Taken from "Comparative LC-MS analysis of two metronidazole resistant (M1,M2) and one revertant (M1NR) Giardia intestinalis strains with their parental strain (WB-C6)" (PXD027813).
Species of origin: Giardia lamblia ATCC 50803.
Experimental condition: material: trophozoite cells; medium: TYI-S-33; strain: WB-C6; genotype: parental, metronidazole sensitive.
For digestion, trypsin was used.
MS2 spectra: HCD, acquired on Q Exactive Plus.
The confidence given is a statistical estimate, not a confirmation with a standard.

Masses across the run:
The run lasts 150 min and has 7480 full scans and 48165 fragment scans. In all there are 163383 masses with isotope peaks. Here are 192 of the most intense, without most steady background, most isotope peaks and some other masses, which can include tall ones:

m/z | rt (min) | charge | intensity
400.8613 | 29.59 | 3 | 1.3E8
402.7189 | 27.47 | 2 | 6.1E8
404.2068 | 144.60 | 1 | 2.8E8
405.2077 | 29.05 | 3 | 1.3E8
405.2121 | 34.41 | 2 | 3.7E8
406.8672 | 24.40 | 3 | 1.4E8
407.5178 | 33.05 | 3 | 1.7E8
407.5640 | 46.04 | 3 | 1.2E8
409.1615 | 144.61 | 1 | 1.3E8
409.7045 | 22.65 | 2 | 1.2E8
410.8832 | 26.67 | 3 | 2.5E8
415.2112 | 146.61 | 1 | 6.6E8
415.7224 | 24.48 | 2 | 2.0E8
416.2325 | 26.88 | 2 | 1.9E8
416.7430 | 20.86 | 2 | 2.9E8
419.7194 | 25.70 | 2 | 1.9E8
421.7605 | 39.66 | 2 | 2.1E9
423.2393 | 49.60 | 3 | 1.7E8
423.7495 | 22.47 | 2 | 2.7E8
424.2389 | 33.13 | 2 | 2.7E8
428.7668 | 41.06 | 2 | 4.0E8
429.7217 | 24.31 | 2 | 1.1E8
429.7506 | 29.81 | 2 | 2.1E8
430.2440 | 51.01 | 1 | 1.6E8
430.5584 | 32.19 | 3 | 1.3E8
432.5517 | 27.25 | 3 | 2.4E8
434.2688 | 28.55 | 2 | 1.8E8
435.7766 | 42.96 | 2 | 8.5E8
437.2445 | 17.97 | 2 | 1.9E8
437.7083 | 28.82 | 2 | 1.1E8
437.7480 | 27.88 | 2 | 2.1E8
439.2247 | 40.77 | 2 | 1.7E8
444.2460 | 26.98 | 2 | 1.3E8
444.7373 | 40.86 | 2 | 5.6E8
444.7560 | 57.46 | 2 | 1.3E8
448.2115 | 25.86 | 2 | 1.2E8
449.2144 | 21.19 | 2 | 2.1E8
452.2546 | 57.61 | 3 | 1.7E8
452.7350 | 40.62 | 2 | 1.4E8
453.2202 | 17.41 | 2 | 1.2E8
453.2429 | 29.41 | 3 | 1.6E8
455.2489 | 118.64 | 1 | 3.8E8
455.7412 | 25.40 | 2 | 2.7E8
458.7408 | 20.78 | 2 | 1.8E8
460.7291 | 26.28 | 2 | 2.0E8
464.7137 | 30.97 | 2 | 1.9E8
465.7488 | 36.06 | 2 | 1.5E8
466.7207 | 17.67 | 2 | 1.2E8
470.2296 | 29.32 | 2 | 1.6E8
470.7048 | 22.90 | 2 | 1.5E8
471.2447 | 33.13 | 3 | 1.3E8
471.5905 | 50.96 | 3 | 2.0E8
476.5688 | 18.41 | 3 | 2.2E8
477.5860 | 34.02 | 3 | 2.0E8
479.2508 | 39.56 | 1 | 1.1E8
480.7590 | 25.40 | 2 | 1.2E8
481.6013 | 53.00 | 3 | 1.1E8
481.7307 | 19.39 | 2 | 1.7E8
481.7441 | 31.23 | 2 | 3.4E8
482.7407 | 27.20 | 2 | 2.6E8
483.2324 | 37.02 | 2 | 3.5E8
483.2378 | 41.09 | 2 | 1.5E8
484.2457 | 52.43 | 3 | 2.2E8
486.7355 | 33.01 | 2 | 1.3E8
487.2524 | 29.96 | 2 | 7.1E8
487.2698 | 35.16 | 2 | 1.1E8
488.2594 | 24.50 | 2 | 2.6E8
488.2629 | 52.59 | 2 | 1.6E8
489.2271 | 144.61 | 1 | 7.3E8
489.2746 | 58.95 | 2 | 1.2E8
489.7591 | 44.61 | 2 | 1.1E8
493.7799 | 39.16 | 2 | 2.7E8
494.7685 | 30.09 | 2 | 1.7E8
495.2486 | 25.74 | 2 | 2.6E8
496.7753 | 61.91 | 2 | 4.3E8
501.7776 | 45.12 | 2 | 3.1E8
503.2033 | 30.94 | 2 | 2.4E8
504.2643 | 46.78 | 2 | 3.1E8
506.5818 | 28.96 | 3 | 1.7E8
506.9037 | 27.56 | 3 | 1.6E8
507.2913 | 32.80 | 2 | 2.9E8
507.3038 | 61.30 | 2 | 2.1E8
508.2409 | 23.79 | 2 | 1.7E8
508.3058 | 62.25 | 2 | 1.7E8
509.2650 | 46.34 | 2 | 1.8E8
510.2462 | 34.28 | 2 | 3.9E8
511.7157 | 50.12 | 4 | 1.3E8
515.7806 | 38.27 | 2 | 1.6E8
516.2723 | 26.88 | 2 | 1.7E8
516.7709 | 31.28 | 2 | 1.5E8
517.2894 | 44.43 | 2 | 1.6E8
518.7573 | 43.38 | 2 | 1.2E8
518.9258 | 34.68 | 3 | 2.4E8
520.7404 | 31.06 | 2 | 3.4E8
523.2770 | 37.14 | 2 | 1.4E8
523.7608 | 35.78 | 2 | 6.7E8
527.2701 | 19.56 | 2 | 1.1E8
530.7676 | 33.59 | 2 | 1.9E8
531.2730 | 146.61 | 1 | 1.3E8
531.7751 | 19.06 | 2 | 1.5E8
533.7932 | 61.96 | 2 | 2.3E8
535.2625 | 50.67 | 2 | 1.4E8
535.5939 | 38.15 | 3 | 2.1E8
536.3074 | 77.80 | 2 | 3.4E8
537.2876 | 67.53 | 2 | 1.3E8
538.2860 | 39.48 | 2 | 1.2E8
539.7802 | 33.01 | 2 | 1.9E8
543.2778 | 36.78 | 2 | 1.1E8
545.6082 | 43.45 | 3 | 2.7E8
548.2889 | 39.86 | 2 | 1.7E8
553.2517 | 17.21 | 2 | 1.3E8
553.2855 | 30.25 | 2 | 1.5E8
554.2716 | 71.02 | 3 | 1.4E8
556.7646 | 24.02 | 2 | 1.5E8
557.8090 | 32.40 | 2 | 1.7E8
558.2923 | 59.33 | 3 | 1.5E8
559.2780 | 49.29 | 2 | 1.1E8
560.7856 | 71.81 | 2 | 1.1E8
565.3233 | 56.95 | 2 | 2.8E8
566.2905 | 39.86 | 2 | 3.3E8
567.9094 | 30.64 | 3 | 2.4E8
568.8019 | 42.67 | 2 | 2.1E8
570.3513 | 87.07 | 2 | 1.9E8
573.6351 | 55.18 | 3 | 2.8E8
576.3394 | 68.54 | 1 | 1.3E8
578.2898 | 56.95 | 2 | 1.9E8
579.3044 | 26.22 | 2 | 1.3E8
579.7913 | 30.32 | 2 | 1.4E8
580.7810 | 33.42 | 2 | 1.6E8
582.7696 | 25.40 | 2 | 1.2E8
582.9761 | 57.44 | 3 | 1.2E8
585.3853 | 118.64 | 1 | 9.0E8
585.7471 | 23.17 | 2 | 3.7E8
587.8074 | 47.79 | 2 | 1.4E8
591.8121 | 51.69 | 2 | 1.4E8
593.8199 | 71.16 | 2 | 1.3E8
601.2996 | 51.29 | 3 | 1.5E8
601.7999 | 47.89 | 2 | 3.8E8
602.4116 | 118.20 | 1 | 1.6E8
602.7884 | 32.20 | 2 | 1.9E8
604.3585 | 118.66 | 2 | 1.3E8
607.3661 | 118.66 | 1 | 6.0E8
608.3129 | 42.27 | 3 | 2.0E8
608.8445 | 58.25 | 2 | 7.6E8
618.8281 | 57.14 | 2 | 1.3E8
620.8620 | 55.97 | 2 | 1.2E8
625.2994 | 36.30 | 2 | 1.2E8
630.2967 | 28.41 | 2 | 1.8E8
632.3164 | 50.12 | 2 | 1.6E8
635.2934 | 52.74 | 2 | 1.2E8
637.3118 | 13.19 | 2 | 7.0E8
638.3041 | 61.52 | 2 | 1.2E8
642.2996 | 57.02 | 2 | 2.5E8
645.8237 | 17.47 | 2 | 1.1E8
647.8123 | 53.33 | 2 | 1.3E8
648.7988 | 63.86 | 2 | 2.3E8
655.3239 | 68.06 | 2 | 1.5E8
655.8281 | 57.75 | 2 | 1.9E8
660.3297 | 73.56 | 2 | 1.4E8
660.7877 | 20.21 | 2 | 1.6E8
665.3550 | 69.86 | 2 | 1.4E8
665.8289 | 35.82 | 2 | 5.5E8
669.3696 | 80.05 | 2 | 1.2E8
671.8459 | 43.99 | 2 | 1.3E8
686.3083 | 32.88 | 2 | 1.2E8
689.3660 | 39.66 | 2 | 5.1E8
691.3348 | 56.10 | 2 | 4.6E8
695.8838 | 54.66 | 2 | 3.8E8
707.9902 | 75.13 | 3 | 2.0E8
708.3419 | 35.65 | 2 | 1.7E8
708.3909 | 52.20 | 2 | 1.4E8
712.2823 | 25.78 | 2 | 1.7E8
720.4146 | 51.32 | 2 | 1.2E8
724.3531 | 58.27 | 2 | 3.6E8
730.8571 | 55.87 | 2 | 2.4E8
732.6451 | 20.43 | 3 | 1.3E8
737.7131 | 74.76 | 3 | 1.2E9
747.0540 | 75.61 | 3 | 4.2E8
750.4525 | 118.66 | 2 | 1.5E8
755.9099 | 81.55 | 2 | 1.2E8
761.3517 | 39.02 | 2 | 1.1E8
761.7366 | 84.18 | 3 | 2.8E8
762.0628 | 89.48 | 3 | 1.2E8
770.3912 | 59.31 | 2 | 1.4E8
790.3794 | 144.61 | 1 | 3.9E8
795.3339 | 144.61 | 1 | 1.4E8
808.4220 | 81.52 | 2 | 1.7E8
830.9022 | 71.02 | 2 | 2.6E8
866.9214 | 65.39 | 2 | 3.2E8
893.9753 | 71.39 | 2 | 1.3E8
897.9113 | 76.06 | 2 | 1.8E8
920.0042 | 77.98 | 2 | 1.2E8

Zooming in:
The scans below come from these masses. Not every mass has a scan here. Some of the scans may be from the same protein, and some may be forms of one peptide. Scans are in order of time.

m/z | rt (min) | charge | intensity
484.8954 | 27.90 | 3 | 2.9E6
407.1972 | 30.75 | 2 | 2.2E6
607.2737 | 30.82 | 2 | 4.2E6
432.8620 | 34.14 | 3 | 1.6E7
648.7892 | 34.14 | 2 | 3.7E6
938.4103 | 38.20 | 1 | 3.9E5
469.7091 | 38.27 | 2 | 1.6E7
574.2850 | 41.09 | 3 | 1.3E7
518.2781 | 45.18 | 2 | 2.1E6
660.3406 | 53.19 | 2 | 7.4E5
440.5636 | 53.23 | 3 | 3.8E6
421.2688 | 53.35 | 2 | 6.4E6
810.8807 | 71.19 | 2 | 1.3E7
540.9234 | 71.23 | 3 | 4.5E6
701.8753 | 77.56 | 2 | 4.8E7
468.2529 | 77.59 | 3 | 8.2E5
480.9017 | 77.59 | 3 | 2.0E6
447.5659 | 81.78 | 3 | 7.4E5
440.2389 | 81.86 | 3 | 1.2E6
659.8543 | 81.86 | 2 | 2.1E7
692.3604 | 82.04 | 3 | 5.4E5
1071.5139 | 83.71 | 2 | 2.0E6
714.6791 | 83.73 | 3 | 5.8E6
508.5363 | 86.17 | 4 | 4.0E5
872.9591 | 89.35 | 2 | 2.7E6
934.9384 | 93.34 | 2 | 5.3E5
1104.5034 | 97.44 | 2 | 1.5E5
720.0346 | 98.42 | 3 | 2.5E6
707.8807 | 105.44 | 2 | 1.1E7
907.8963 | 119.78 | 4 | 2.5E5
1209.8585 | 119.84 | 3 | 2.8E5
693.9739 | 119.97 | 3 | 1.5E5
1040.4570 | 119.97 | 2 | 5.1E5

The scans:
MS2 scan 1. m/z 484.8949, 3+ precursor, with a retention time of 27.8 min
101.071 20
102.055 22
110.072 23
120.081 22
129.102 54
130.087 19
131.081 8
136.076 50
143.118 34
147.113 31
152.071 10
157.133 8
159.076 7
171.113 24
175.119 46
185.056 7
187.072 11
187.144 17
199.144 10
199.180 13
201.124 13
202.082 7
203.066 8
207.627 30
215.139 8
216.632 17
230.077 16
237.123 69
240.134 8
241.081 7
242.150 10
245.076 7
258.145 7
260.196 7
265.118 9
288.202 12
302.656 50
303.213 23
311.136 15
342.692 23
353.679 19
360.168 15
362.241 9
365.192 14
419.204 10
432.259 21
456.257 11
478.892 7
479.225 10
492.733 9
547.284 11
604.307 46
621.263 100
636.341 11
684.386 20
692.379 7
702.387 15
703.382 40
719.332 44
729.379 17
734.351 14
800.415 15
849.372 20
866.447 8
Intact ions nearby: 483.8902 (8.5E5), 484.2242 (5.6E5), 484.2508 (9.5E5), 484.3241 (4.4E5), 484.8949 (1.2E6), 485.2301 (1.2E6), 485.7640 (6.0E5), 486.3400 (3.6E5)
Top candidate: SDRFDIDGDEKR [0.99]
Interpreted peaks:
m/z 175.119: y1
m/z 303.213: y2
m/z 432.259: y3
m/z 216.632: y3^2+
m/z 547.284: y4
m/z 604.307: y5
m/z 302.656: y5^2+
m/z 719.332: y6
m/z 360.168: y6^2+
m/z 203.066: b2
m/z 621.263: b5
m/z 311.136: b5^2+
m/z 734.351: b6
m/z 849.372: b7
m/z 207.627: y3-H2O^2+
m/z 185.056: b2-H2O
m/z 478.892: prec-H2O^3+
m/z 479.225: prec-NH3^3+
m/z 419.204: internal-DRF
m/z 102.055: Imm-E
m/z 120.081: Imm-F

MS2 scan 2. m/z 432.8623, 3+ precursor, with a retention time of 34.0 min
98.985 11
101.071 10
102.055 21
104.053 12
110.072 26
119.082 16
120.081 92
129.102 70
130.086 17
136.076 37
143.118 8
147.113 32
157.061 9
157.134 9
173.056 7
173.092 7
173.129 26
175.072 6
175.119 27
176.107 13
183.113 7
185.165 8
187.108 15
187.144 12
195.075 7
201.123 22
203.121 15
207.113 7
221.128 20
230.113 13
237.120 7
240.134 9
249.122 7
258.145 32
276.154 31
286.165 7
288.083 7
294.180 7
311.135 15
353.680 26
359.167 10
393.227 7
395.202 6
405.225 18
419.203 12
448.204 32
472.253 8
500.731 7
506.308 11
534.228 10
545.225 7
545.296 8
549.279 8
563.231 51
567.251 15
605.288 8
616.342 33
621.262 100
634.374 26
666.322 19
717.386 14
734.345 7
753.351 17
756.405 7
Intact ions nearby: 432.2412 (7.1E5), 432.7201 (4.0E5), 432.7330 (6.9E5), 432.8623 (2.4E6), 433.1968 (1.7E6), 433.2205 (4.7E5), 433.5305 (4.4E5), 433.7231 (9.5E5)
Relative to scan 1, this peptide measures about 156.10 Da lighter. Recurring here: that scan's b5, b5^2+ and b6. Shifted by that mass: scan 1's y2 to 147.113 (y1 here), y3 to 276.154 (y2 here), y5 to 448.204 (y4 here), y6 to 563.231 (y5 here).
Top candidate: SDRFDIDGDEK [0.99]
Interpreted peaks:
m/z 147.113: y1
m/z 276.154: y2
m/z 448.204: y4
m/z 563.231: y5
m/z 359.167: b3
m/z 621.262: b5
m/z 311.135: b5^2+
m/z 734.345: b6
m/z 129.102: y1-H2O
m/z 130.086: y1-NH3
m/z 258.145: y2-H2O
m/z 545.225: y5-H2O
m/z 175.072: a2
m/z 288.083: internal-DGD
m/z 419.203: internal-DRF
m/z 534.228: internal-DRFD
m/z 102.055: Imm-E
m/z 120.081: Imm-F

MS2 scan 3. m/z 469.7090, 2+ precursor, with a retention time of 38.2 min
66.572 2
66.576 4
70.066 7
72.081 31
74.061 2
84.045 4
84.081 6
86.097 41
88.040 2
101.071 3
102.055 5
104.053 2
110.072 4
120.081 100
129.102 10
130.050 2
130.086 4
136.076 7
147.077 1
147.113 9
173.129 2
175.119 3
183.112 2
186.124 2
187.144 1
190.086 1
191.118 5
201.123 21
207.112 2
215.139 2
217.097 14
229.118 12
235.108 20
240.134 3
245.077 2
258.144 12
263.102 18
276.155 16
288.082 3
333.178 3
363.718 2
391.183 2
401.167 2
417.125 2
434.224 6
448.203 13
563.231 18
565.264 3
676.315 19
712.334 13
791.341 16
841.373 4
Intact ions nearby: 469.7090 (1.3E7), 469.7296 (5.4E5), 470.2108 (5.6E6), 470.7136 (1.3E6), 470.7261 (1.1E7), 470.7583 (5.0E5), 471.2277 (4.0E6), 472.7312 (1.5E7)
Relative to scan 2, the neutral mass is about 358.16 Da lighter. Shared peaks include that scan's y1, y2, y4 and y5. Shifted by that mass: scan 2's b5 to 263.102 (b2 here).
Top candidate: FDIDGDEK [0.99]
Interpreted peaks:
m/z 147.113: y1
m/z 276.155: y2
m/z 391.183: y3
m/z 448.203: y4
m/z 563.231: y5
m/z 676.315: y6
m/z 791.341: y7
m/z 263.102: b2
m/z 129.102: y1-H2O
m/z 130.086: y1-NH3
m/z 258.144: y2-H2O
m/z 235.108: a2
m/z 201.123: internal-DI-CO
m/z 229.118: internal-DI
m/z 245.077: internal-DE
m/z 288.082: internal-DGD
m/z 401.167: internal-DIDG
m/z 417.125: internal-DGDE
m/z 84.045: Imm-E-H2O
m/z 84.081: Imm-K-NH3
m/z 86.097: Imm-L/I
m/z 88.040: Imm-D
m/z 102.055: Imm-E
m/z 120.081: Imm-F

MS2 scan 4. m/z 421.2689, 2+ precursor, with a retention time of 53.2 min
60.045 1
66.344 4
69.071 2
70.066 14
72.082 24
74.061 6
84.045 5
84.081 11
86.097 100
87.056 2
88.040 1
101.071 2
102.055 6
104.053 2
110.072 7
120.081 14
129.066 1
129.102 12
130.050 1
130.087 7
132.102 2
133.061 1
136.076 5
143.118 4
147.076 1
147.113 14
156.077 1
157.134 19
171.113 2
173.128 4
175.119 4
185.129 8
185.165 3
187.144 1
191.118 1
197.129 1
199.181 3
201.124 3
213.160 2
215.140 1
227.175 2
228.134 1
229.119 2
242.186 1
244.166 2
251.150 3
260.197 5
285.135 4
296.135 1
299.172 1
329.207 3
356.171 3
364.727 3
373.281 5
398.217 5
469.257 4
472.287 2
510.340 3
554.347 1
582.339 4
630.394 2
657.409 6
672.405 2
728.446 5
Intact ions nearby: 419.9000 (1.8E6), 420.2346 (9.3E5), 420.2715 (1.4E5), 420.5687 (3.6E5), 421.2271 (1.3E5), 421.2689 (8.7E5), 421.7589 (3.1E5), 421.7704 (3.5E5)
Top candidate: LAFHLLK [0.99]
Interpreted peaks:
m/z 147.113: y1
m/z 260.197: y2
m/z 373.281: y3
m/z 510.340: y4
m/z 657.409: y5
m/z 329.207: y5^2+
m/z 728.446: y6
m/z 364.727: y6^2+
m/z 185.129: b2
m/z 469.257: b4
m/z 582.339: b5
m/z 129.102: y1-H2O
m/z 130.087: y1-NH3
m/z 242.186: y2-H2O
m/z 157.134: a2
m/z 554.347: a5
m/z 199.181: internal-LL-CO
m/z 227.175: internal-LL
m/z 251.150: internal-HL
m/z 285.135: internal-FH
m/z 356.171: internal-AFH
m/z 398.217: internal-FHL
m/z 84.081: Imm-K-NH3
m/z 86.097: Imm-L/I
m/z 110.072: Imm-H
m/z 120.081: Imm-F

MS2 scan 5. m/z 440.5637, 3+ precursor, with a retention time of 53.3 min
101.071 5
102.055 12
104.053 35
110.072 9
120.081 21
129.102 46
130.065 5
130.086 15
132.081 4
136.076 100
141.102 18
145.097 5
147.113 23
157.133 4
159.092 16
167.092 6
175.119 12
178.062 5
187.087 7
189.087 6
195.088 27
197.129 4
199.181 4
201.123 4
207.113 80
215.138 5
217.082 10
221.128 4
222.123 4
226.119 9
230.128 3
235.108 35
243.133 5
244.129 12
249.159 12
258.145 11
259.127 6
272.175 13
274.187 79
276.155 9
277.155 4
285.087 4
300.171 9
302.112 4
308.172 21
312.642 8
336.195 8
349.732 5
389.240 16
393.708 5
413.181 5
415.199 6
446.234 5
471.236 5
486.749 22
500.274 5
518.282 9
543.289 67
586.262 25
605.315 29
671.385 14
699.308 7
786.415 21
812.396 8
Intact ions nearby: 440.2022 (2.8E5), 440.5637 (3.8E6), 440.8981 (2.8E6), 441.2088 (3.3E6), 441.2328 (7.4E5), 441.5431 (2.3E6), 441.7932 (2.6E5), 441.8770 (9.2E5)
Top candidate: AYLWDKPGDVR [0.99]
Interpreted peaks:
m/z 175.119: y1
m/z 274.187: y2
m/z 446.234: y4
m/z 543.289: y5
m/z 671.385: y6
m/z 336.195: y6^2+
m/z 786.415: y7
m/z 393.708: y7^2+
m/z 486.749: y8^2+
m/z 235.108: b2
m/z 207.113: a2
m/z 244.129: internal-DK
m/z 249.159: internal-YL-CO
m/z 272.175: internal-LW-CO
m/z 277.155: internal-YL
m/z 300.171: internal-LW
m/z 302.112: internal-WD
m/z 415.199: internal-LWD
m/z 136.076: Imm-Y
m/z 159.092: Imm-W

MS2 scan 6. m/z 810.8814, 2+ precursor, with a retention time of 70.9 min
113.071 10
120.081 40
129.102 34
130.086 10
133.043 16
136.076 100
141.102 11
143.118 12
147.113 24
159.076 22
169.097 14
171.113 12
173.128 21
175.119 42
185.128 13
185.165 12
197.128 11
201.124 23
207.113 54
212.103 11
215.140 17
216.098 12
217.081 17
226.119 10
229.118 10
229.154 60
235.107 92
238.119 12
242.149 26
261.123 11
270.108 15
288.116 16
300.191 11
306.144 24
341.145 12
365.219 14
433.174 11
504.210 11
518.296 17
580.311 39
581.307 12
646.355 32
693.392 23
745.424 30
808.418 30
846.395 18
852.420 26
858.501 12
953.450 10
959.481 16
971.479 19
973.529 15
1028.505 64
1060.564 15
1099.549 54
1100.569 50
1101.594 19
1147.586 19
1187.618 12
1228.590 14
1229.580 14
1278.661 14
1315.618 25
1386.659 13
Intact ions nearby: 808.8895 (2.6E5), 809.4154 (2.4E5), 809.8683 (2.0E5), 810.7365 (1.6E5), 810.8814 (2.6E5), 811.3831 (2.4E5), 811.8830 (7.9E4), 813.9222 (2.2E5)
Top candidate: YAASEAGYDIGSAFAK [0.99]
Interpreted peaks:
m/z 147.113: y1
m/z 365.219: y3
m/z 580.311: y6
m/z 693.392: y7
m/z 808.418: y8
m/z 971.479: y9
m/z 1028.505: y10
m/z 1099.549: y11
m/z 1228.590: y12
m/z 1315.618: y13
m/z 1386.659: y14
m/z 235.107: b2
m/z 306.144: b3
m/z 129.102: y1-H2O
m/z 130.086: y1-NH3
m/z 201.124: y2-NH3
m/z 504.210: b5-H2O
m/z 207.113: a2
m/z 143.118: internal-IG-CO
m/z 159.076: internal-AS
m/z 171.113: internal-IG
m/z 216.098: internal-GSA
m/z 217.081: internal-SE
m/z 229.118: internal-DI
m/z 120.081: Imm-F
m/z 136.076: Imm-Y

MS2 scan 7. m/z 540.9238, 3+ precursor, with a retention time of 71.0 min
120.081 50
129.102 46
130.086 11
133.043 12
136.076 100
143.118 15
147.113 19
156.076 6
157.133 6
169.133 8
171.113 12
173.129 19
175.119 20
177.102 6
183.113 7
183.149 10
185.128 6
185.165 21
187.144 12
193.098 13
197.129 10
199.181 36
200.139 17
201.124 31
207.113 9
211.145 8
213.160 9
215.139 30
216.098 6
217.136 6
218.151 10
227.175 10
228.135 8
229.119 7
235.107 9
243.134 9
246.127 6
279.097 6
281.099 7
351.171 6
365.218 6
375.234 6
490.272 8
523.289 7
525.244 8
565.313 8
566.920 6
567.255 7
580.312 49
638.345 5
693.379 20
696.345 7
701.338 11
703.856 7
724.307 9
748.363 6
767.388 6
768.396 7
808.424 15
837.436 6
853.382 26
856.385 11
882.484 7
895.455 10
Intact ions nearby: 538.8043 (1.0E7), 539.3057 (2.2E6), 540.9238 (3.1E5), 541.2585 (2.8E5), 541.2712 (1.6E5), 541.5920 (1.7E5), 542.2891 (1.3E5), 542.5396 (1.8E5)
The same neutral mass as scan 6, in a different charge state and at about the same time. The peaks in common include that scan's b2, y1, y3, y6 and y8.
Top candidate: YAASEAGYDIGSAFAK [0.99]
Interpreted peaks:
m/z 147.113: y1
m/z 218.151: y2
m/z 365.218: y3
m/z 183.113: y3^2+
m/z 523.289: y5
m/z 580.312: y6
m/z 808.424: y8
m/z 235.107: b2
m/z 129.102: y1-H2O
m/z 130.086: y1-NH3
m/z 200.139: y2-H2O
m/z 201.124: y2-NH3
m/z 207.113: a2
m/z 216.098: internal-GSA
m/z 120.081: Imm-F
m/z 136.076: Imm-Y

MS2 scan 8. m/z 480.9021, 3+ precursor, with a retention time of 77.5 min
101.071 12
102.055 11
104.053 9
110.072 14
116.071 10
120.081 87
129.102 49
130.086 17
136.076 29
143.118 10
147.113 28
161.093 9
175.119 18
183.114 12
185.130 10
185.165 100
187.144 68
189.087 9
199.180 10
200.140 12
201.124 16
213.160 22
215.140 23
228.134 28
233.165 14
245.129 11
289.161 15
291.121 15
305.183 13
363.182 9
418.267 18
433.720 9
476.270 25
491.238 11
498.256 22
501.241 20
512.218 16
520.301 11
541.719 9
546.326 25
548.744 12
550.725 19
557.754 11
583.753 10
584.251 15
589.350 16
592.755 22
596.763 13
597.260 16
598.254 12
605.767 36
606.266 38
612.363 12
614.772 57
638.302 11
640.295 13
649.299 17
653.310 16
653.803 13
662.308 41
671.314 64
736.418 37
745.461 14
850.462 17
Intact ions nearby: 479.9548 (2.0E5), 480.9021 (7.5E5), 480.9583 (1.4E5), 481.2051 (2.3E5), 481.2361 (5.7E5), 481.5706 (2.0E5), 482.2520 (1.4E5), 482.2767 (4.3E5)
Top candidate: VLNDDLLSDIGTK with a calcium ion in place of two protons (+37.947 Da); the site is not settled [0.90]
Interpreted peaks:
m/z 147.113: y1
m/z 305.183: y3
m/z 418.267: y4
m/z 557.754: y10^2+
m/z 614.772: y11^2+
m/z 671.314: y12^2+
m/z 213.160: b2
m/z 129.102: y1-H2O
m/z 130.086: y1-NH3
m/z 116.071: y2-NH3^2+
m/z 201.124: y4-NH3^2+
m/z 491.238: y9-H2O^2+
m/z 548.744: y10-H2O^2+
m/z 605.767: y11-H2O^2+
m/z 606.266: y11-NH3^2+
m/z 662.308: y12-H2O^2+
m/z 185.165: a2

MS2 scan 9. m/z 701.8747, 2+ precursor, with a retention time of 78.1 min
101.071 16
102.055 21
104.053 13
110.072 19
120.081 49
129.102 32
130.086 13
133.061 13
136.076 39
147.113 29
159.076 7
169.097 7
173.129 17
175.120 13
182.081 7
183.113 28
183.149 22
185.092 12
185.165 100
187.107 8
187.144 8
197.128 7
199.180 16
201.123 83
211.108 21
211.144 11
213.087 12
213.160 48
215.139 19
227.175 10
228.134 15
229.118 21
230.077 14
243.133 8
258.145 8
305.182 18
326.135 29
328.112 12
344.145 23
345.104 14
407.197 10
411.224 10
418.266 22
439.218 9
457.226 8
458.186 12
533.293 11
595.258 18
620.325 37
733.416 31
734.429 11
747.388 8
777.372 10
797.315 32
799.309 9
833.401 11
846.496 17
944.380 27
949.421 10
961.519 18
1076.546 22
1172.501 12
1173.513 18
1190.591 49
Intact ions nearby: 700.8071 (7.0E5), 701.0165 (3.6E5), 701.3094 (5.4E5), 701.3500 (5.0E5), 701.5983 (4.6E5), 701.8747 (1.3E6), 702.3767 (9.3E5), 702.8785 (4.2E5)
Compared with scan 8, this peptide measures about 37.95 Da lighter. Recurring here: scan 8's b2, y1, y3 and y4.
Top candidate: VLNDDLLSDIGTK [0.99]
Interpreted peaks:
m/z 147.113: y1
m/z 305.182: y3
m/z 418.266: y4
m/z 533.293: y5
m/z 620.325: y6
m/z 733.416: y7
m/z 846.496: y8
m/z 961.519: y9
m/z 1076.546: y10
m/z 1190.591: y11
m/z 213.160: b2
m/z 129.102: y1-H2O
m/z 130.086: y1-NH3
m/z 185.165: a2
m/z 344.145: internal-DDL
m/z 345.104: internal-NDD
m/z 457.226: internal-DDLL
m/z 458.186: internal-LNDD

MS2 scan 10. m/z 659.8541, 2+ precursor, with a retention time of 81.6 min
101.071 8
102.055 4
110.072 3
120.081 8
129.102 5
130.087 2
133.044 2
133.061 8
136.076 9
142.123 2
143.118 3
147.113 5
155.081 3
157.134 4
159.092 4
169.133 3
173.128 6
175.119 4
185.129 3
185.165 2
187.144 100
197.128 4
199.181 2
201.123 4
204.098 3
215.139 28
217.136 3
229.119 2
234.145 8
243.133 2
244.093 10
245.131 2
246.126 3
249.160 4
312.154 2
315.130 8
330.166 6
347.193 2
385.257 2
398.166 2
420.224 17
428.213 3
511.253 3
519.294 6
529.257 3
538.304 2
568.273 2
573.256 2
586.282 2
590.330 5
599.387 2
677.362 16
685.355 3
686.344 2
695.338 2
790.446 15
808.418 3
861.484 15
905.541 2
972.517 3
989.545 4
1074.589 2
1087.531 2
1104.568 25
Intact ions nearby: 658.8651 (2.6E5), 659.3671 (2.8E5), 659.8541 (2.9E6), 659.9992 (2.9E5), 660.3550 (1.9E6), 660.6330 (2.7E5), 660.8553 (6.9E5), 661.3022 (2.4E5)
Top candidate: TIDQALSAVWSK [0.99]
Interpreted peaks:
m/z 147.113: y1
m/z 234.145: y2
m/z 420.224: y3
m/z 519.294: y4
m/z 590.330: y5
m/z 677.362: y6
m/z 790.446: y7
m/z 861.484: y8
m/z 989.545: y9
m/z 1104.568: y10
m/z 215.139: b2
m/z 330.166: b3
m/z 529.257: b5
m/z 129.102: y1-H2O
m/z 130.087: y1-NH3
m/z 972.517: y9-NH3
m/z 197.128: b2-H2O
m/z 312.154: b3-H2O
m/z 511.253: b5-H2O
m/z 187.144: a2
m/z 157.134: internal-AL-CO
m/z 173.128: internal-LS-CO
m/z 185.129: internal-AL
m/z 201.123: internal-LS
m/z 229.119: internal-ID
m/z 244.093: internal-DQ
m/z 315.130: internal-DQA
m/z 428.213: internal-IDQA
m/z 101.071: Imm-Q
m/z 159.092: Imm-W

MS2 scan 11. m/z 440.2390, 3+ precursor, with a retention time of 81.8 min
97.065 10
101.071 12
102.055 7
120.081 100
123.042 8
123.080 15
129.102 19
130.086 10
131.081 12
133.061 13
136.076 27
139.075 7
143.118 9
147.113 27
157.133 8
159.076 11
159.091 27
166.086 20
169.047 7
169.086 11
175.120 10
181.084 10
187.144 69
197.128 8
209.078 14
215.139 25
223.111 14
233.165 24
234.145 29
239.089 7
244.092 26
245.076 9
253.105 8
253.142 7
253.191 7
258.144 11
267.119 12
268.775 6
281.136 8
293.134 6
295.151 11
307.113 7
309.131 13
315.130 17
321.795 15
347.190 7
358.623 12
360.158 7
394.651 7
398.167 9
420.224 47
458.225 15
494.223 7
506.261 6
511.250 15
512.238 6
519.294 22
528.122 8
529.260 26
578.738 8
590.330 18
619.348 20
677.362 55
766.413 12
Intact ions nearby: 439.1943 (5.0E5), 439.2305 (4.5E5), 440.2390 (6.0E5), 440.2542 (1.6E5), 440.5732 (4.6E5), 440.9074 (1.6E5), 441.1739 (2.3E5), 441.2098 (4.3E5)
The same neutral mass as scan 10, at another charge and at about the same time. Recurring here: that scan's b2, b5, y1, y2, y3, y4, y5 and y6.
Top candidate: TIDQALSAVWSK [0.99]
Interpreted peaks:
m/z 147.113: y1
m/z 234.145: y2
m/z 420.224: y3
m/z 519.294: y4
m/z 590.330: y5
m/z 677.362: y6
m/z 215.139: b2
m/z 458.225: b4
m/z 529.260: b5
m/z 129.102: y1-H2O
m/z 130.086: y1-NH3
m/z 197.128: b2-H2O
m/z 511.250: b5-H2O
m/z 512.238: b5-NH3
m/z 187.144: a2
m/z 258.144: internal-SAV
m/z 315.130: internal-DQA
m/z 101.071: Imm-Q
m/z 159.091: Imm-W

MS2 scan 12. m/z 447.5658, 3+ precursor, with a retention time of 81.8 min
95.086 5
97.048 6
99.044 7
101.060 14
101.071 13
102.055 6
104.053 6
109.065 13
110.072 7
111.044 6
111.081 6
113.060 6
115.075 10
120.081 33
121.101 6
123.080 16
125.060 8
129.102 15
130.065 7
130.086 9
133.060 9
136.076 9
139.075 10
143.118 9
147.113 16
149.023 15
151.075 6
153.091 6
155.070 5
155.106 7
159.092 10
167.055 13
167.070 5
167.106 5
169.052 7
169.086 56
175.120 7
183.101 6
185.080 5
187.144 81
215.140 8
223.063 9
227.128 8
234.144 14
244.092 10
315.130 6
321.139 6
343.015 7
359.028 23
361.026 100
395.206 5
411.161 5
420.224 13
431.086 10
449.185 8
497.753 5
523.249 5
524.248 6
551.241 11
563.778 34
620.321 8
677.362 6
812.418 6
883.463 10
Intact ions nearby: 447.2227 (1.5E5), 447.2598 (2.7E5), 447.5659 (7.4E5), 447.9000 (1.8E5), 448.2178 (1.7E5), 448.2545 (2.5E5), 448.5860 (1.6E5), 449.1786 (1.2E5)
Compared with scan 11, the neutral mass is about 21.98 Da heavier. The peaks in common include that scan's b2, y1, y2, y3 and y6. Shifted by that mass: scan 11's b5 to 551.241.
Top candidate: TIDQALSAVWSK + a sodium ion in place of a proton (+21.982 Da) (site open) [0.90]
Interpreted peaks:
m/z 147.113: y1
m/z 234.144: y2
m/z 420.224: y3
m/z 677.362: y6
m/z 563.778: y10^2+
m/z 620.321: y11^2+
m/z 215.140: b2
m/z 551.241: b5
m/z 129.102: y1-H2O
m/z 130.086: y1-NH3
m/z 187.144: a2
m/z 523.249: a5
m/z 101.071: Imm-Q
m/z 159.092: Imm-W

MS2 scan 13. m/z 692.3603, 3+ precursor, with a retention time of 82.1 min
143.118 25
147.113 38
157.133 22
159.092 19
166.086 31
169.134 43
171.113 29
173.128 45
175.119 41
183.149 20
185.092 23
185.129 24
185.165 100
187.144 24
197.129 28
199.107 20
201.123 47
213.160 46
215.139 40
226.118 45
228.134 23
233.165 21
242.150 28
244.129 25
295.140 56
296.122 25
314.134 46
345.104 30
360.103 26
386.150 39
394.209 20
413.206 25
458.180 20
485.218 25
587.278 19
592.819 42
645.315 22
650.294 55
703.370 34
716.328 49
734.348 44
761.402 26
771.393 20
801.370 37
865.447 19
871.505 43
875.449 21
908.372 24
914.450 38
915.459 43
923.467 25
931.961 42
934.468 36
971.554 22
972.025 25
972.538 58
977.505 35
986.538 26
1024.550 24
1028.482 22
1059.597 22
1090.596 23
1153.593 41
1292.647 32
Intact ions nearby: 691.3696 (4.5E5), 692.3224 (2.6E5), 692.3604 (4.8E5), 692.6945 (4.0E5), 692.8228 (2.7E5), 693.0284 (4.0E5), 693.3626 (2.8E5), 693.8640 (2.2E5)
Against scan 9, this peptide measures about 672.32 Da heavier. The peaks in common include that scan's b2 and y1. Shifted by that mass: scan 9's y3 to 977.505 (y8 here), y4 to 1090.596 (y9 here), y6 to 1292.647 (y11 here).
Top candidate: VLNDDLLSDIGTKEQWTK [0.90]
Interpreted peaks:
m/z 147.113: y1
m/z 977.505: y8
m/z 1090.596: y9
m/z 1292.647: y11
m/z 703.370: y12^2+
m/z 931.961: y16^2+
m/z 213.160: b2
m/z 185.165: a2
m/z 159.092: Imm-W

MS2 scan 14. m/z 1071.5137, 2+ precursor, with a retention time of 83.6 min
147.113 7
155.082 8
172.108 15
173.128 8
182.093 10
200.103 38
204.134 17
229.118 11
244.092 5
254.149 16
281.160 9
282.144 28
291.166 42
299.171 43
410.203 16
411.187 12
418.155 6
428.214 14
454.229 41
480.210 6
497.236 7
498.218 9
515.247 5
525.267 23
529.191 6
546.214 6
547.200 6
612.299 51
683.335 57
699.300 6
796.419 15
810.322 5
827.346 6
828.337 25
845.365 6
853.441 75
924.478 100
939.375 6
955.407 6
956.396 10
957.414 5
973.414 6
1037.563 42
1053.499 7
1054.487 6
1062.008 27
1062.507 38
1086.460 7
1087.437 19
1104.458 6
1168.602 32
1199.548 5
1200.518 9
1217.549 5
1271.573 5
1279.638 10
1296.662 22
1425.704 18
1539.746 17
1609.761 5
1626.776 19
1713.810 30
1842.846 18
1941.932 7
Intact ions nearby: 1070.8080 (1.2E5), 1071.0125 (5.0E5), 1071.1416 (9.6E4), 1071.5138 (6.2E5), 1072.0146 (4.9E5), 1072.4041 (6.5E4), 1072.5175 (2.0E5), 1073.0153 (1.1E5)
Top candidate: QAVESSNEQMIAGLASAYSGK at M+1 [0.99]
Interpreted peaks:
m/z 147.113: y1
m/z 204.134: y2
m/z 291.166: y3
m/z 454.229: y4
m/z 525.267: y5
m/z 612.299: y6
m/z 683.335: y7
m/z 796.419: y8
m/z 853.441: y9
m/z 924.478: y10
m/z 1037.563: y11
m/z 1168.602: y12
m/z 1296.662: y13
m/z 1425.704: y14
m/z 1539.746: y15
m/z 1626.776: y16
m/z 1713.810: y17
m/z 1842.846: y18
m/z 1941.932: y19
m/z 200.103: b2
m/z 299.171: b3
m/z 428.214: b4
m/z 515.247: b5
m/z 845.365: b8
m/z 973.414: b9
m/z 1104.458: b10
m/z 1217.549: b11
m/z 1279.638: y13-NH3
m/z 1609.761: y16-NH3
m/z 182.093: b2-H2O
m/z 281.160: b3-H2O
m/z 282.144: b3-NH3
m/z 410.203: b4-H2O
m/z 411.187: b4-NH3
m/z 497.236: b5-H2O
m/z 498.218: b5-NH3
m/z 699.300: b7-NH3
m/z 827.346: b8-H2O
m/z 828.337: b8-NH3
m/z 955.407: b9-H2O
m/z 956.396: b9-NH3
m/z 1086.460: b10-H2O
m/z 1087.437: b10-NH3
m/z 1200.518: b11-NH3
m/z 172.108: a2
m/z 1062.008: prec-H2O^2+
m/z 1062.507: prec-NH3^2+
m/z 229.118: internal-VE
m/z 244.092: internal-NE
m/z 418.155: internal-ESSN

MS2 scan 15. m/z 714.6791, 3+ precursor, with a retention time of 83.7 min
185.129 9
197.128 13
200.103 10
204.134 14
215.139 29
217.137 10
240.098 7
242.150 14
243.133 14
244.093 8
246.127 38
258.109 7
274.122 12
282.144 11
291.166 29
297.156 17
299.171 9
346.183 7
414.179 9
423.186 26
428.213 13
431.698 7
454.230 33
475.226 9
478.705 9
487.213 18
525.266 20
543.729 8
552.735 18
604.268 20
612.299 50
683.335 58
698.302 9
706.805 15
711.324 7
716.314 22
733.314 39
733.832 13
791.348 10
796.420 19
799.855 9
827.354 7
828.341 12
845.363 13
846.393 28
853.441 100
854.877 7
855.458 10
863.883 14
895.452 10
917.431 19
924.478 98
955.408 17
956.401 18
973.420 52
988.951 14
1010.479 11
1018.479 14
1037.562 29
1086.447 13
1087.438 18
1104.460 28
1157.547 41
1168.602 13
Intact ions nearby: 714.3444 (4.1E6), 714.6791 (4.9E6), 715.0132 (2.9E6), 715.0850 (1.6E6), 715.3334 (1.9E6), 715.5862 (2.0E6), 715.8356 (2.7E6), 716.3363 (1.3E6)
Top candidate: QAVESSNEQMIAGLASAYSGK at M+1 [0.99]
Interpreted peaks:
m/z 204.134: y2
m/z 291.166: y3
m/z 454.230: y4
m/z 525.266: y5
m/z 612.299: y6
m/z 683.335: y7
m/z 796.420: y8
m/z 853.441: y9
m/z 924.478: y10
m/z 1037.562: y11
m/z 1168.602: y12
m/z 200.103: b2
m/z 299.171: b3
m/z 428.213: b4
m/z 716.314: b7
m/z 845.363: b8
m/z 973.420: b9
m/z 1104.460: b10
m/z 282.144: b3-NH3
m/z 827.354: b8-H2O
m/z 828.341: b8-NH3
m/z 955.408: b9-H2O
m/z 956.401: b9-NH3
m/z 1086.447: b10-H2O
m/z 1087.438: b10-NH3
m/z 185.129: internal-IA
m/z 240.098: internal-EQ-H2O
m/z 242.150: internal-IAG
m/z 244.093: internal-NE
m/z 258.109: internal-EQ

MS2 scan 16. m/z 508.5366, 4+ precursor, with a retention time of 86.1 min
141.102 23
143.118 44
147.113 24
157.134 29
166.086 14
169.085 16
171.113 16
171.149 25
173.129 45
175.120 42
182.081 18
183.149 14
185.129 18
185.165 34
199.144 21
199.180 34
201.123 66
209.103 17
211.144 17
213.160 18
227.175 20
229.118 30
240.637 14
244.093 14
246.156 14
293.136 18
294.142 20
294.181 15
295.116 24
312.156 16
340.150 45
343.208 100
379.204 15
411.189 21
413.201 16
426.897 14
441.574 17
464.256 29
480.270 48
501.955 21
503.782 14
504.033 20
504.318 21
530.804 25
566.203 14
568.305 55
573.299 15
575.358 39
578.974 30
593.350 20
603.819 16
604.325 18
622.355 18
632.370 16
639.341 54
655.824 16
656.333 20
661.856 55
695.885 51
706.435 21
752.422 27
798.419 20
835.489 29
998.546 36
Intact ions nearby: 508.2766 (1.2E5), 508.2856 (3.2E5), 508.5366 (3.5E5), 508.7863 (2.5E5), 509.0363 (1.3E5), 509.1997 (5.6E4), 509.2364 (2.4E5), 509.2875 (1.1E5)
Top candidate: QDLAVLLAAHYELLHPAR at M+1 [0.99]
Interpreted peaks:
m/z 175.120: y1
m/z 246.156: y2
m/z 343.208: y3
m/z 480.270: y4
m/z 240.637: y4^2+
m/z 593.350: y5
m/z 706.435: y6
m/z 835.489: y7
m/z 998.546: y8
m/z 568.305: y9^2+
m/z 379.204: y9^3+
m/z 603.819: y10^2+
m/z 639.341: y11^2+
m/z 695.885: y12^2+
m/z 464.256: y12^3+
m/z 752.422: y13^2+
m/z 501.955: y13^3+
m/z 244.093: b2
m/z 340.150: b3-NH3
m/z 411.189: b4-NH3
m/z 622.355: b6-H2O
m/z 503.782: prec-H2O^4+
m/z 504.033: prec-NH3^4+
m/z 143.118: internal-AV-CO
m/z 157.134: internal-LA-CO
m/z 171.113: internal-AV
m/z 185.129: internal-LA
m/z 185.165: internal-VL-CO
m/z 199.180: internal-LL-CO
m/z 201.123: internal-DL-CO
m/z 209.103: internal-AH
m/z 213.160: internal-VL
m/z 227.175: internal-LL
m/z 229.118: internal-DL
m/z 604.325: y10^2+ iso1

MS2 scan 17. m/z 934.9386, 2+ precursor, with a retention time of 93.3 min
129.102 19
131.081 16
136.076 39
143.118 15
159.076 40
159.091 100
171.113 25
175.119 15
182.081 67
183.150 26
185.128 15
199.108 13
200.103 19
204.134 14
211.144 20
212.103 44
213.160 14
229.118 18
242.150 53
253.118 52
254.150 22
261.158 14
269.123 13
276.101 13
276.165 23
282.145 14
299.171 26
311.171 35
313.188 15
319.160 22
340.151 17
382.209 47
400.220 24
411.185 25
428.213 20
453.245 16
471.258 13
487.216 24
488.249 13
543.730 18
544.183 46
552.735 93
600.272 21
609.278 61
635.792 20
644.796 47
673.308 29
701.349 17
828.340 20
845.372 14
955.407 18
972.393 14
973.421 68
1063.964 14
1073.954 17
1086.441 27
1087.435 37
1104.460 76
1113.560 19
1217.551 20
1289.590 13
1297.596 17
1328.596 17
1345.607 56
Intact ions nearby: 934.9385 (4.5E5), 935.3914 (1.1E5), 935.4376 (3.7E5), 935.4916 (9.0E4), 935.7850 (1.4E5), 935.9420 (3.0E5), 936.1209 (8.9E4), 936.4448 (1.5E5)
Top candidate: QAVESSNEQMIAGLASAY [0.99]
Interpreted peaks:
m/z 182.081: y1
m/z 253.118: y2
m/z 340.151: y3
m/z 411.185: y4
m/z 200.103: b2
m/z 299.171: b3
m/z 428.213: b4
m/z 845.372: b8
m/z 973.421: b9
m/z 1104.460: b10
m/z 1217.551: b11
m/z 1345.607: b13
m/z 282.145: b3-NH3
m/z 828.340: b8-NH3
m/z 955.407: b9-H2O
m/z 1086.441: b10-H2O
m/z 1087.435: b10-NH3
m/z 400.220: a4
m/z 242.150: internal-IAG
m/z 313.188: internal-AGLA
m/z 136.076: Imm-Y

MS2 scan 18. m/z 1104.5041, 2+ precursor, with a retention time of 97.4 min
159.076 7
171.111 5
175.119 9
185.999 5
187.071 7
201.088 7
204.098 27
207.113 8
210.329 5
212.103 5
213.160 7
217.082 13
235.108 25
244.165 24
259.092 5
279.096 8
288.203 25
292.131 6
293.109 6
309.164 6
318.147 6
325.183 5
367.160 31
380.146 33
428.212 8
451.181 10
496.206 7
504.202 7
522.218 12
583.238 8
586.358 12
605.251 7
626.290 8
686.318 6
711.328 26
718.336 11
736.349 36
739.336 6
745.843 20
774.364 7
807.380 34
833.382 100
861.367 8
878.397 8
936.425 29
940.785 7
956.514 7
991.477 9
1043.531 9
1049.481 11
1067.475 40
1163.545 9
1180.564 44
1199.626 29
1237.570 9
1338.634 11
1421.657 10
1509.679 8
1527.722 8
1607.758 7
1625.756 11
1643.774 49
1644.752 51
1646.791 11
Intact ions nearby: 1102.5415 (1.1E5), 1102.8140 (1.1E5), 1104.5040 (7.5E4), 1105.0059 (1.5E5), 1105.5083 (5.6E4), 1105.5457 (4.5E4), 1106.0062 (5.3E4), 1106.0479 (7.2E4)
Top candidate: KDYDTIAEMLGTTSVSEYAN [0.99]
Interpreted peaks:
m/z 204.098: y2
m/z 367.160: y3
m/z 496.206: y4
m/z 583.238: y5
m/z 522.218: b4
m/z 736.349: b6
m/z 807.380: b7
m/z 936.425: b8
m/z 1067.475: b9
m/z 1180.564: b10
m/z 1237.570: b11
m/z 1338.634: b12
m/z 1625.756: b15
m/z 187.071: y2-NH3
m/z 504.202: b4-H2O
m/z 605.251: b5-H2O
m/z 718.336: b6-H2O
m/z 1049.481: b9-H2O
m/z 1163.545: b10-NH3
m/z 1421.657: b13-H2O
m/z 711.328: b13-H2O^2+
m/z 1509.679: b14-NH3
m/z 1607.758: b15-H2O
m/z 159.076: internal-GT
m/z 171.111: internal-LG
m/z 201.088: internal-AE
m/z 207.113: internal-YA-CO
m/z 217.082: internal-DT
m/z 235.108: internal-YA
m/z 279.096: internal-DY
m/z 380.146: internal-YDT
m/z 451.181: internal-SEYA

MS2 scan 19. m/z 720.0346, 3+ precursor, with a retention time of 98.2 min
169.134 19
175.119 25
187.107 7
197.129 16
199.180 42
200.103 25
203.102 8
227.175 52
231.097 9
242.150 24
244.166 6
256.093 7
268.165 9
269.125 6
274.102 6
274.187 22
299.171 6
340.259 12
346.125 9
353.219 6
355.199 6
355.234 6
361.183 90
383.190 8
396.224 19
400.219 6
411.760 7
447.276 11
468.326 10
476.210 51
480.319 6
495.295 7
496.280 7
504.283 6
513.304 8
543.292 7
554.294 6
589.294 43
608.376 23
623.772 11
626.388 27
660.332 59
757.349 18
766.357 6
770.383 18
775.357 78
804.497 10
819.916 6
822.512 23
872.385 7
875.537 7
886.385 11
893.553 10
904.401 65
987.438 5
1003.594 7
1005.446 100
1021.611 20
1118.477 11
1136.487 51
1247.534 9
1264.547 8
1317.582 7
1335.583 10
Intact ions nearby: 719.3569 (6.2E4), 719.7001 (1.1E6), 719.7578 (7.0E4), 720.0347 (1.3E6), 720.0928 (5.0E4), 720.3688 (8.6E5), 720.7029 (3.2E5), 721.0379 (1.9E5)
Top candidate: ILLQGTPVAQMTEDAIDGER at M+1 [0.90]
Interpreted peaks:
m/z 175.119: y1
m/z 361.183: y3
m/z 476.210: y4
m/z 589.294: y5
m/z 660.332: y6
m/z 775.357: y7
m/z 904.401: y8
m/z 1005.446: y9
m/z 1136.487: y10
m/z 1264.547: y11
m/z 1335.583: y12
m/z 766.357: y14^2+
m/z 227.175: b2
m/z 340.259: b3
m/z 626.388: b6
m/z 822.512: b8
m/z 893.553: b9
m/z 1021.611: b10
m/z 757.349: y7-H2O
m/z 886.385: y8-H2O
m/z 987.438: y9-H2O
m/z 1118.477: y10-H2O
m/z 623.772: y11-H2O^2+
m/z 1317.582: y12-H2O
m/z 608.376: b6-H2O
m/z 804.497: b8-H2O
m/z 875.537: b9-H2O
m/z 1003.594: b10-H2O
m/z 199.180: a2
m/z 169.134: internal-PV-CO
m/z 197.129: internal-PV
m/z 200.103: internal-AQ
m/z 203.102: internal-TE-CO
m/z 231.097: internal-TE
m/z 242.150: internal-LQ
m/z 268.165: internal-PVA
m/z 299.171: internal-LQG
m/z 346.125: internal-TED
m/z 355.199: internal-GTPV
m/z 355.234: internal-LLQ
m/z 396.224: internal-PVAQ
m/z 400.219: internal-LQGT

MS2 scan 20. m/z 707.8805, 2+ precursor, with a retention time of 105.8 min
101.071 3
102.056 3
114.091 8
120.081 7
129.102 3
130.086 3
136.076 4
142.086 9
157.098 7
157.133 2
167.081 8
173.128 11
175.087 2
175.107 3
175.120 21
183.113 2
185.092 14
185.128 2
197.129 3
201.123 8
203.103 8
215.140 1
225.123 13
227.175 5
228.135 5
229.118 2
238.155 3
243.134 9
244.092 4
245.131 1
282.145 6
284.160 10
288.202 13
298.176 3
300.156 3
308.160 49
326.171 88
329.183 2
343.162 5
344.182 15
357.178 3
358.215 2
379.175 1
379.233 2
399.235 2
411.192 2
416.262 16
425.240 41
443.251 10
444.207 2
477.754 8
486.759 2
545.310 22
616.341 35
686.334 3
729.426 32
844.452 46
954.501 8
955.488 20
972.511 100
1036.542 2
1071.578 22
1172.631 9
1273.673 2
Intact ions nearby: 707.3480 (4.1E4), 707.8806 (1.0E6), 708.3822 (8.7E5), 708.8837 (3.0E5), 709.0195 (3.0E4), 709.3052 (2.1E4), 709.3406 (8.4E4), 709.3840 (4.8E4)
Top candidate: [Acetyl]-VTTVQDLAEQLR [0.99]
Interpreted peaks:
m/z 175.120: y1
m/z 288.202: y2
m/z 416.262: y3
m/z 616.341: y5
m/z 729.426: y6
m/z 844.452: y7
m/z 972.511: y8
m/z 486.759: y8^2+
m/z 1071.578: y9
m/z 1172.631: y10
m/z 1273.673: y11
m/z 142.086: b1
m/z 243.134: b2
m/z 344.182: b3
m/z 443.251: b4
m/z 686.334: b6
m/z 399.235: y3-NH3
m/z 954.501: y8-H2O
m/z 955.488: y8-NH3
m/z 477.754: y8-H2O^2+
m/z 225.123: b2-H2O
m/z 326.171: b3-H2O
m/z 425.240: b4-H2O
m/z 114.091: a1
m/z 215.140: a2
m/z 157.133: internal-LA-CO
m/z 173.128: internal-TV-CO
m/z 175.107: internal-TT-CO
m/z 183.113: internal-TV-H2O
m/z 185.092: internal-TT-H2O
m/z 185.128: internal-LA
m/z 201.123: internal-TV
m/z 203.103: internal-TT
m/z 228.135: internal-VQ
m/z 229.118: internal-DL
m/z 244.092: internal-QD
m/z 300.156: internal-DLA
m/z 329.183: internal-TVQ
m/z 343.162: internal-VQD
m/z 357.178: internal-QDL
m/z 444.207: internal-TVQD
m/z 101.071: Imm-Q
m/z 102.056: Imm-E

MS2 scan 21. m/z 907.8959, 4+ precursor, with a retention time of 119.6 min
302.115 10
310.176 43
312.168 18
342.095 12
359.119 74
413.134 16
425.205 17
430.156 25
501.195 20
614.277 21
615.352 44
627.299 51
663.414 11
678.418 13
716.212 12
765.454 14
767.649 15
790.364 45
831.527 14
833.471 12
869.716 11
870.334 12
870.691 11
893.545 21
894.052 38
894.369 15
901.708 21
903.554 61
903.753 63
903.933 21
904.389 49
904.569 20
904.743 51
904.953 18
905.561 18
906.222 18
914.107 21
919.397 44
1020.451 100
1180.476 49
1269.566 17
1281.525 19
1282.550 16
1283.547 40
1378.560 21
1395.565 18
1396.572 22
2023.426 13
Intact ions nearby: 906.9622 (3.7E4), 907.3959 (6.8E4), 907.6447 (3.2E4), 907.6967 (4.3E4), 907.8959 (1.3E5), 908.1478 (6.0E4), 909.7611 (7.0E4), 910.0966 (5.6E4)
Top candidate: NDEAALIDLVIHC[Carbamidomethyl]SSEDWYNTC[Carbamidomethyl]TEYTTDYK at M+2 [0.90]
Interpreted peaks:
m/z 310.176: y2
m/z 425.205: y3
m/z 627.299: y5
m/z 790.364: y6
m/z 919.397: y7
m/z 1020.451: y8
m/z 1180.476: y9
m/z 1281.525: y10
m/z 1395.565: y11
m/z 359.119: b3
m/z 430.156: b4
m/z 501.195: b5
m/z 614.277: b6
m/z 1378.560: y11-NH3
m/z 342.095: b3-NH3
m/z 413.134: b4-NH3
m/z 302.115: internal-DW
m/z 1396.572: y11 iso1

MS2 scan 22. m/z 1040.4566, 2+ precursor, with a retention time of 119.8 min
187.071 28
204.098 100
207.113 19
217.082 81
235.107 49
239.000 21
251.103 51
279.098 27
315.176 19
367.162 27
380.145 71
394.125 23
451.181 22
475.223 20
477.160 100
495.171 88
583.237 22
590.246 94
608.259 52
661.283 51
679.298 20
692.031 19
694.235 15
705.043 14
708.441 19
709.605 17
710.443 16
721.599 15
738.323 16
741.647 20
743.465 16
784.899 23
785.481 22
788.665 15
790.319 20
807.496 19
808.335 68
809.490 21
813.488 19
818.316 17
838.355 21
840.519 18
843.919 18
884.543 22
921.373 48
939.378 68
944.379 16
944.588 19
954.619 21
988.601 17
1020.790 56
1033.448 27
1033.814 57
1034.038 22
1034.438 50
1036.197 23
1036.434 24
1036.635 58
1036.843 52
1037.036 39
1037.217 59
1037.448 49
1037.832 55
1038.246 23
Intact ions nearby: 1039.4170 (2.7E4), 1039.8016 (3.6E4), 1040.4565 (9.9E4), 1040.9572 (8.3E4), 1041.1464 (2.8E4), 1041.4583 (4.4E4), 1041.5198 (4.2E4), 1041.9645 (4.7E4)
Against scan 18, the neutral mass is about 128.10 Da lighter. The peaks in common include scan 18's y2, y3 and y5. Moved by the same mass: scan 18's b4 to 394.125 (b3 here), b6 to 608.259 (b5 here), b7 to 679.298 (b6 here), b8 to 808.335 (b7 here), b9 to 939.378 (b8 here).
Top candidate: DYDTIAEMLGTTSVSEYAN [0.99]
Interpreted peaks:
m/z 204.098: y2
m/z 367.162: y3
m/z 583.237: y5
m/z 279.098: b2
m/z 394.125: b3
m/z 495.171: b4
m/z 608.259: b5
m/z 679.298: b6
m/z 808.335: b7
m/z 939.378: b8
m/z 187.071: y2-NH3
m/z 477.160: b4-H2O
m/z 590.246: b5-H2O
m/z 661.283: b6-H2O
m/z 790.319: b7-H2O
m/z 921.373: b8-H2O
m/z 251.103: a2
m/z 207.113: internal-YA-CO
m/z 217.082: internal-DT
m/z 235.107: internal-YA
m/z 380.145: internal-YDT
m/z 451.181: internal-SEYA

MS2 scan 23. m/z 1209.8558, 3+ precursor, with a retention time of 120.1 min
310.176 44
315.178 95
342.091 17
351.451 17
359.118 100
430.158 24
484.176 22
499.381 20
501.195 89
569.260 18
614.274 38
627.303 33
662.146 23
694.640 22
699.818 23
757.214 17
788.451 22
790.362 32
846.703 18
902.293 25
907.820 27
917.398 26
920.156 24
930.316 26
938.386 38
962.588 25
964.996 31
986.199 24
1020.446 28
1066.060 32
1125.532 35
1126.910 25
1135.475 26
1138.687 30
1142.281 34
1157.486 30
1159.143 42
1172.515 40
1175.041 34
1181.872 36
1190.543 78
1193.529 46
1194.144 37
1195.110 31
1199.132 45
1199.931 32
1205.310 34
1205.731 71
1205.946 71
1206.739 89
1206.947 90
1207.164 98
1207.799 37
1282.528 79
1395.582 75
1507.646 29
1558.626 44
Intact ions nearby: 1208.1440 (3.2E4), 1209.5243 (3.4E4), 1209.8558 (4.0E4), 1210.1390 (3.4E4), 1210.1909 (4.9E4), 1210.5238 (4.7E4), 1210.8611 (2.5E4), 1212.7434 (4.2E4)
Top candidate: NDEAALIDLVIHC[Carbamidomethyl]SSEDWYNTC[Carbamidomethyl]TEYTTDYK at M+1 [0.90]
Interpreted peaks:
m/z 310.176: y2
m/z 627.303: y5
m/z 790.362: y6
m/z 1020.446: y8
m/z 1395.582: y11
m/z 1558.626: y12
m/z 359.118: b3
m/z 430.158: b4
m/z 501.195: b5
m/z 614.274: b6
m/z 342.091: b3-NH3
m/z 484.176: b5-NH3

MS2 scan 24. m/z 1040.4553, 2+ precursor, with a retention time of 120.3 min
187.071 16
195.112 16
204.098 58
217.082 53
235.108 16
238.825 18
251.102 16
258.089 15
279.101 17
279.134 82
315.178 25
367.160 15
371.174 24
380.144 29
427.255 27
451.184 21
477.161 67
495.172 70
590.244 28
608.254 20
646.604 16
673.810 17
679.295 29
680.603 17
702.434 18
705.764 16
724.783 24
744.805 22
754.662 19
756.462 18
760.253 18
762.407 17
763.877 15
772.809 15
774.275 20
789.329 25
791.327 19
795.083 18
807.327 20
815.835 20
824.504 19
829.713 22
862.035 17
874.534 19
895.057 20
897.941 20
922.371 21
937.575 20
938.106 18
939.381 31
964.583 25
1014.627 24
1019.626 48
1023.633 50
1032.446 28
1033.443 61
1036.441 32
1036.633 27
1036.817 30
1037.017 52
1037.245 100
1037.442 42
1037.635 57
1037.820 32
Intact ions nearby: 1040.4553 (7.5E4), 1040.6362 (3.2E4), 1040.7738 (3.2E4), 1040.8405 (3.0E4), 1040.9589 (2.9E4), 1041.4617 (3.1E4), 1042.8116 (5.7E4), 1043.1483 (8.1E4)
Same precursor as scan 22. The peaks in common include that scan's b2, b4, b5, b6, b8, y2 and y3.
Top candidate: DYDTIAEMLGTTSVSEYAN [0.90]
Interpreted peaks:
m/z 204.098: y2
m/z 367.160: y3
m/z 279.101: b2
m/z 495.172: b4
m/z 608.254: b5
m/z 679.295: b6
m/z 939.381: b8
m/z 187.071: y2-NH3
m/z 477.161: b4-H2O
m/z 590.244: b5-H2O
m/z 251.102: a2
m/z 380.144: internal-YDT
m/z 451.184: internal-SEYA

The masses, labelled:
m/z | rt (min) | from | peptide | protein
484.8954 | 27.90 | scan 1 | SDRFDIDGDEKR | Giardin subunit alpha-6 (Q4VPP5)
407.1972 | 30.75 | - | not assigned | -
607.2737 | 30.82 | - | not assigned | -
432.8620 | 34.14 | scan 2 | SDRFDIDGDEK | Giardin subunit alpha-6 (Q4VPP5)
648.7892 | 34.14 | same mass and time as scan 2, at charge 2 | SDRFDIDGDEK | Giardin subunit alpha-6 (Q4VPP5)
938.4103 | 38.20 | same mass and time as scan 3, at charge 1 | FDIDGDEK | Giardin subunit alpha-6 (Q4VPP5)
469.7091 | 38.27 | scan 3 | FDIDGDEK | Giardin subunit alpha-6 (Q4VPP5)
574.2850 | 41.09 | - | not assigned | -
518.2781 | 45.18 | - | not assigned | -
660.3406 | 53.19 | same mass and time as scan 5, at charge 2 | AYLWDKPGDVR | Giardin subunit alpha-6 (Q4VPP5)
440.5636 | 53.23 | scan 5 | AYLWDKPGDVR | Giardin subunit alpha-6 (Q4VPP5)
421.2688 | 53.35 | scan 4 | LAFHLLK | Giardin subunit alpha-6 (Q4VPP5)
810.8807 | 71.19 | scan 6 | YAASEAGYDIGSAFAK | Giardin subunit alpha-6 (Q4VPP5)
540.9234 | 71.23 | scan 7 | YAASEAGYDIGSAFAK | Giardin subunit alpha-6 (Q4VPP5)
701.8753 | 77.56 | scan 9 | VLNDDLLSDIGTK | Giardin subunit alpha-6 (Q4VPP5)
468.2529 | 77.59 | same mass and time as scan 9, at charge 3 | VLNDDLLSDIGTK | Giardin subunit alpha-6 (Q4VPP5)
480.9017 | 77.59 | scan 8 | VLNDDLLSDIGTK + a calcium ion in place of two protons (+37.947 Da) (site open) | Giardin subunit alpha-6 (Q4VPP5)
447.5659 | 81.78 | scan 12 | TIDQALSAVWSK with a sodium ion in place of a proton (+21.982 Da) (unlocalised) | Giardin subunit alpha-6 (Q4VPP5)
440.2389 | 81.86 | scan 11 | TIDQALSAVWSK | Giardin subunit alpha-6 (Q4VPP5)
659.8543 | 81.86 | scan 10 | TIDQALSAVWSK | Giardin subunit alpha-6 (Q4VPP5)
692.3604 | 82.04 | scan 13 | VLNDDLLSDIGTKEQWTK | Giardin subunit alpha-6 (Q4VPP5)
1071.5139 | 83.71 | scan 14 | QAVESSNEQMIAGLASAYSGK at M+1 | Giardin subunit alpha-6 (Q4VPP5)
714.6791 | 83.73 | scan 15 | QAVESSNEQMIAGLASAYSGK at M+1 | Giardin subunit alpha-6 (Q4VPP5)
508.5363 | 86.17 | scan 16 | QDLAVLLAAHYELLHPAR at M+1 | Giardin subunit alpha-6 (Q4VPP5)
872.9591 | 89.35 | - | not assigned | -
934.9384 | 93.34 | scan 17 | QAVESSNEQMIAGLASAY | Giardin subunit alpha-6 (Q4VPP5)
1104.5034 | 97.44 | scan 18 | KDYDTIAEMLGTTSVSEYAN | Giardin subunit alpha-6 (Q4VPP5)
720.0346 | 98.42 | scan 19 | ILLQGTPVAQMTEDAIDGER at M+1 | C3 of Bos taurus, a contaminant
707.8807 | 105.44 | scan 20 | [Acetyl]-VTTVQDLAEQLR | Giardin subunit alpha-6 (Q4VPP5)
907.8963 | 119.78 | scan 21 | NDEAALIDLVIHC[Carbamidomethyl]SSEDWYNTC[Carbamidomethyl]TEYTTDYK at M+2 | Giardin subunit alpha-6 (Q4VPP5)
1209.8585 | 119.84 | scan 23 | NDEAALIDLVIHC[Carbamidomethyl]SSEDWYNTC[Carbamidomethyl]TEYTTDYK at M+1 | Giardin subunit alpha-6 (Q4VPP5)
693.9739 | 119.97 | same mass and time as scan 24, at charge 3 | DYDTIAEMLGTTSVSEYAN | Giardin subunit alpha-6 (Q4VPP5)
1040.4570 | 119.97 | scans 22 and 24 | DYDTIAEMLGTTSVSEYAN | Giardin subunit alpha-6 (Q4VPP5)

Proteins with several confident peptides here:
- Scans 1, 2, 3, 4, 5, 6, 7, 8, 9, 10, 11, 12, 13, 14, 15, 16, 17, 18, 20, 21, 22, 23 and 24: 16 peptides of Giardin subunit alpha-6 (Q4VPP5). These scans cover residues 2-34, 69-79, 91-120, 122-139, 150-161, 169-188, 200-236 and 265-280 of its 297 residues.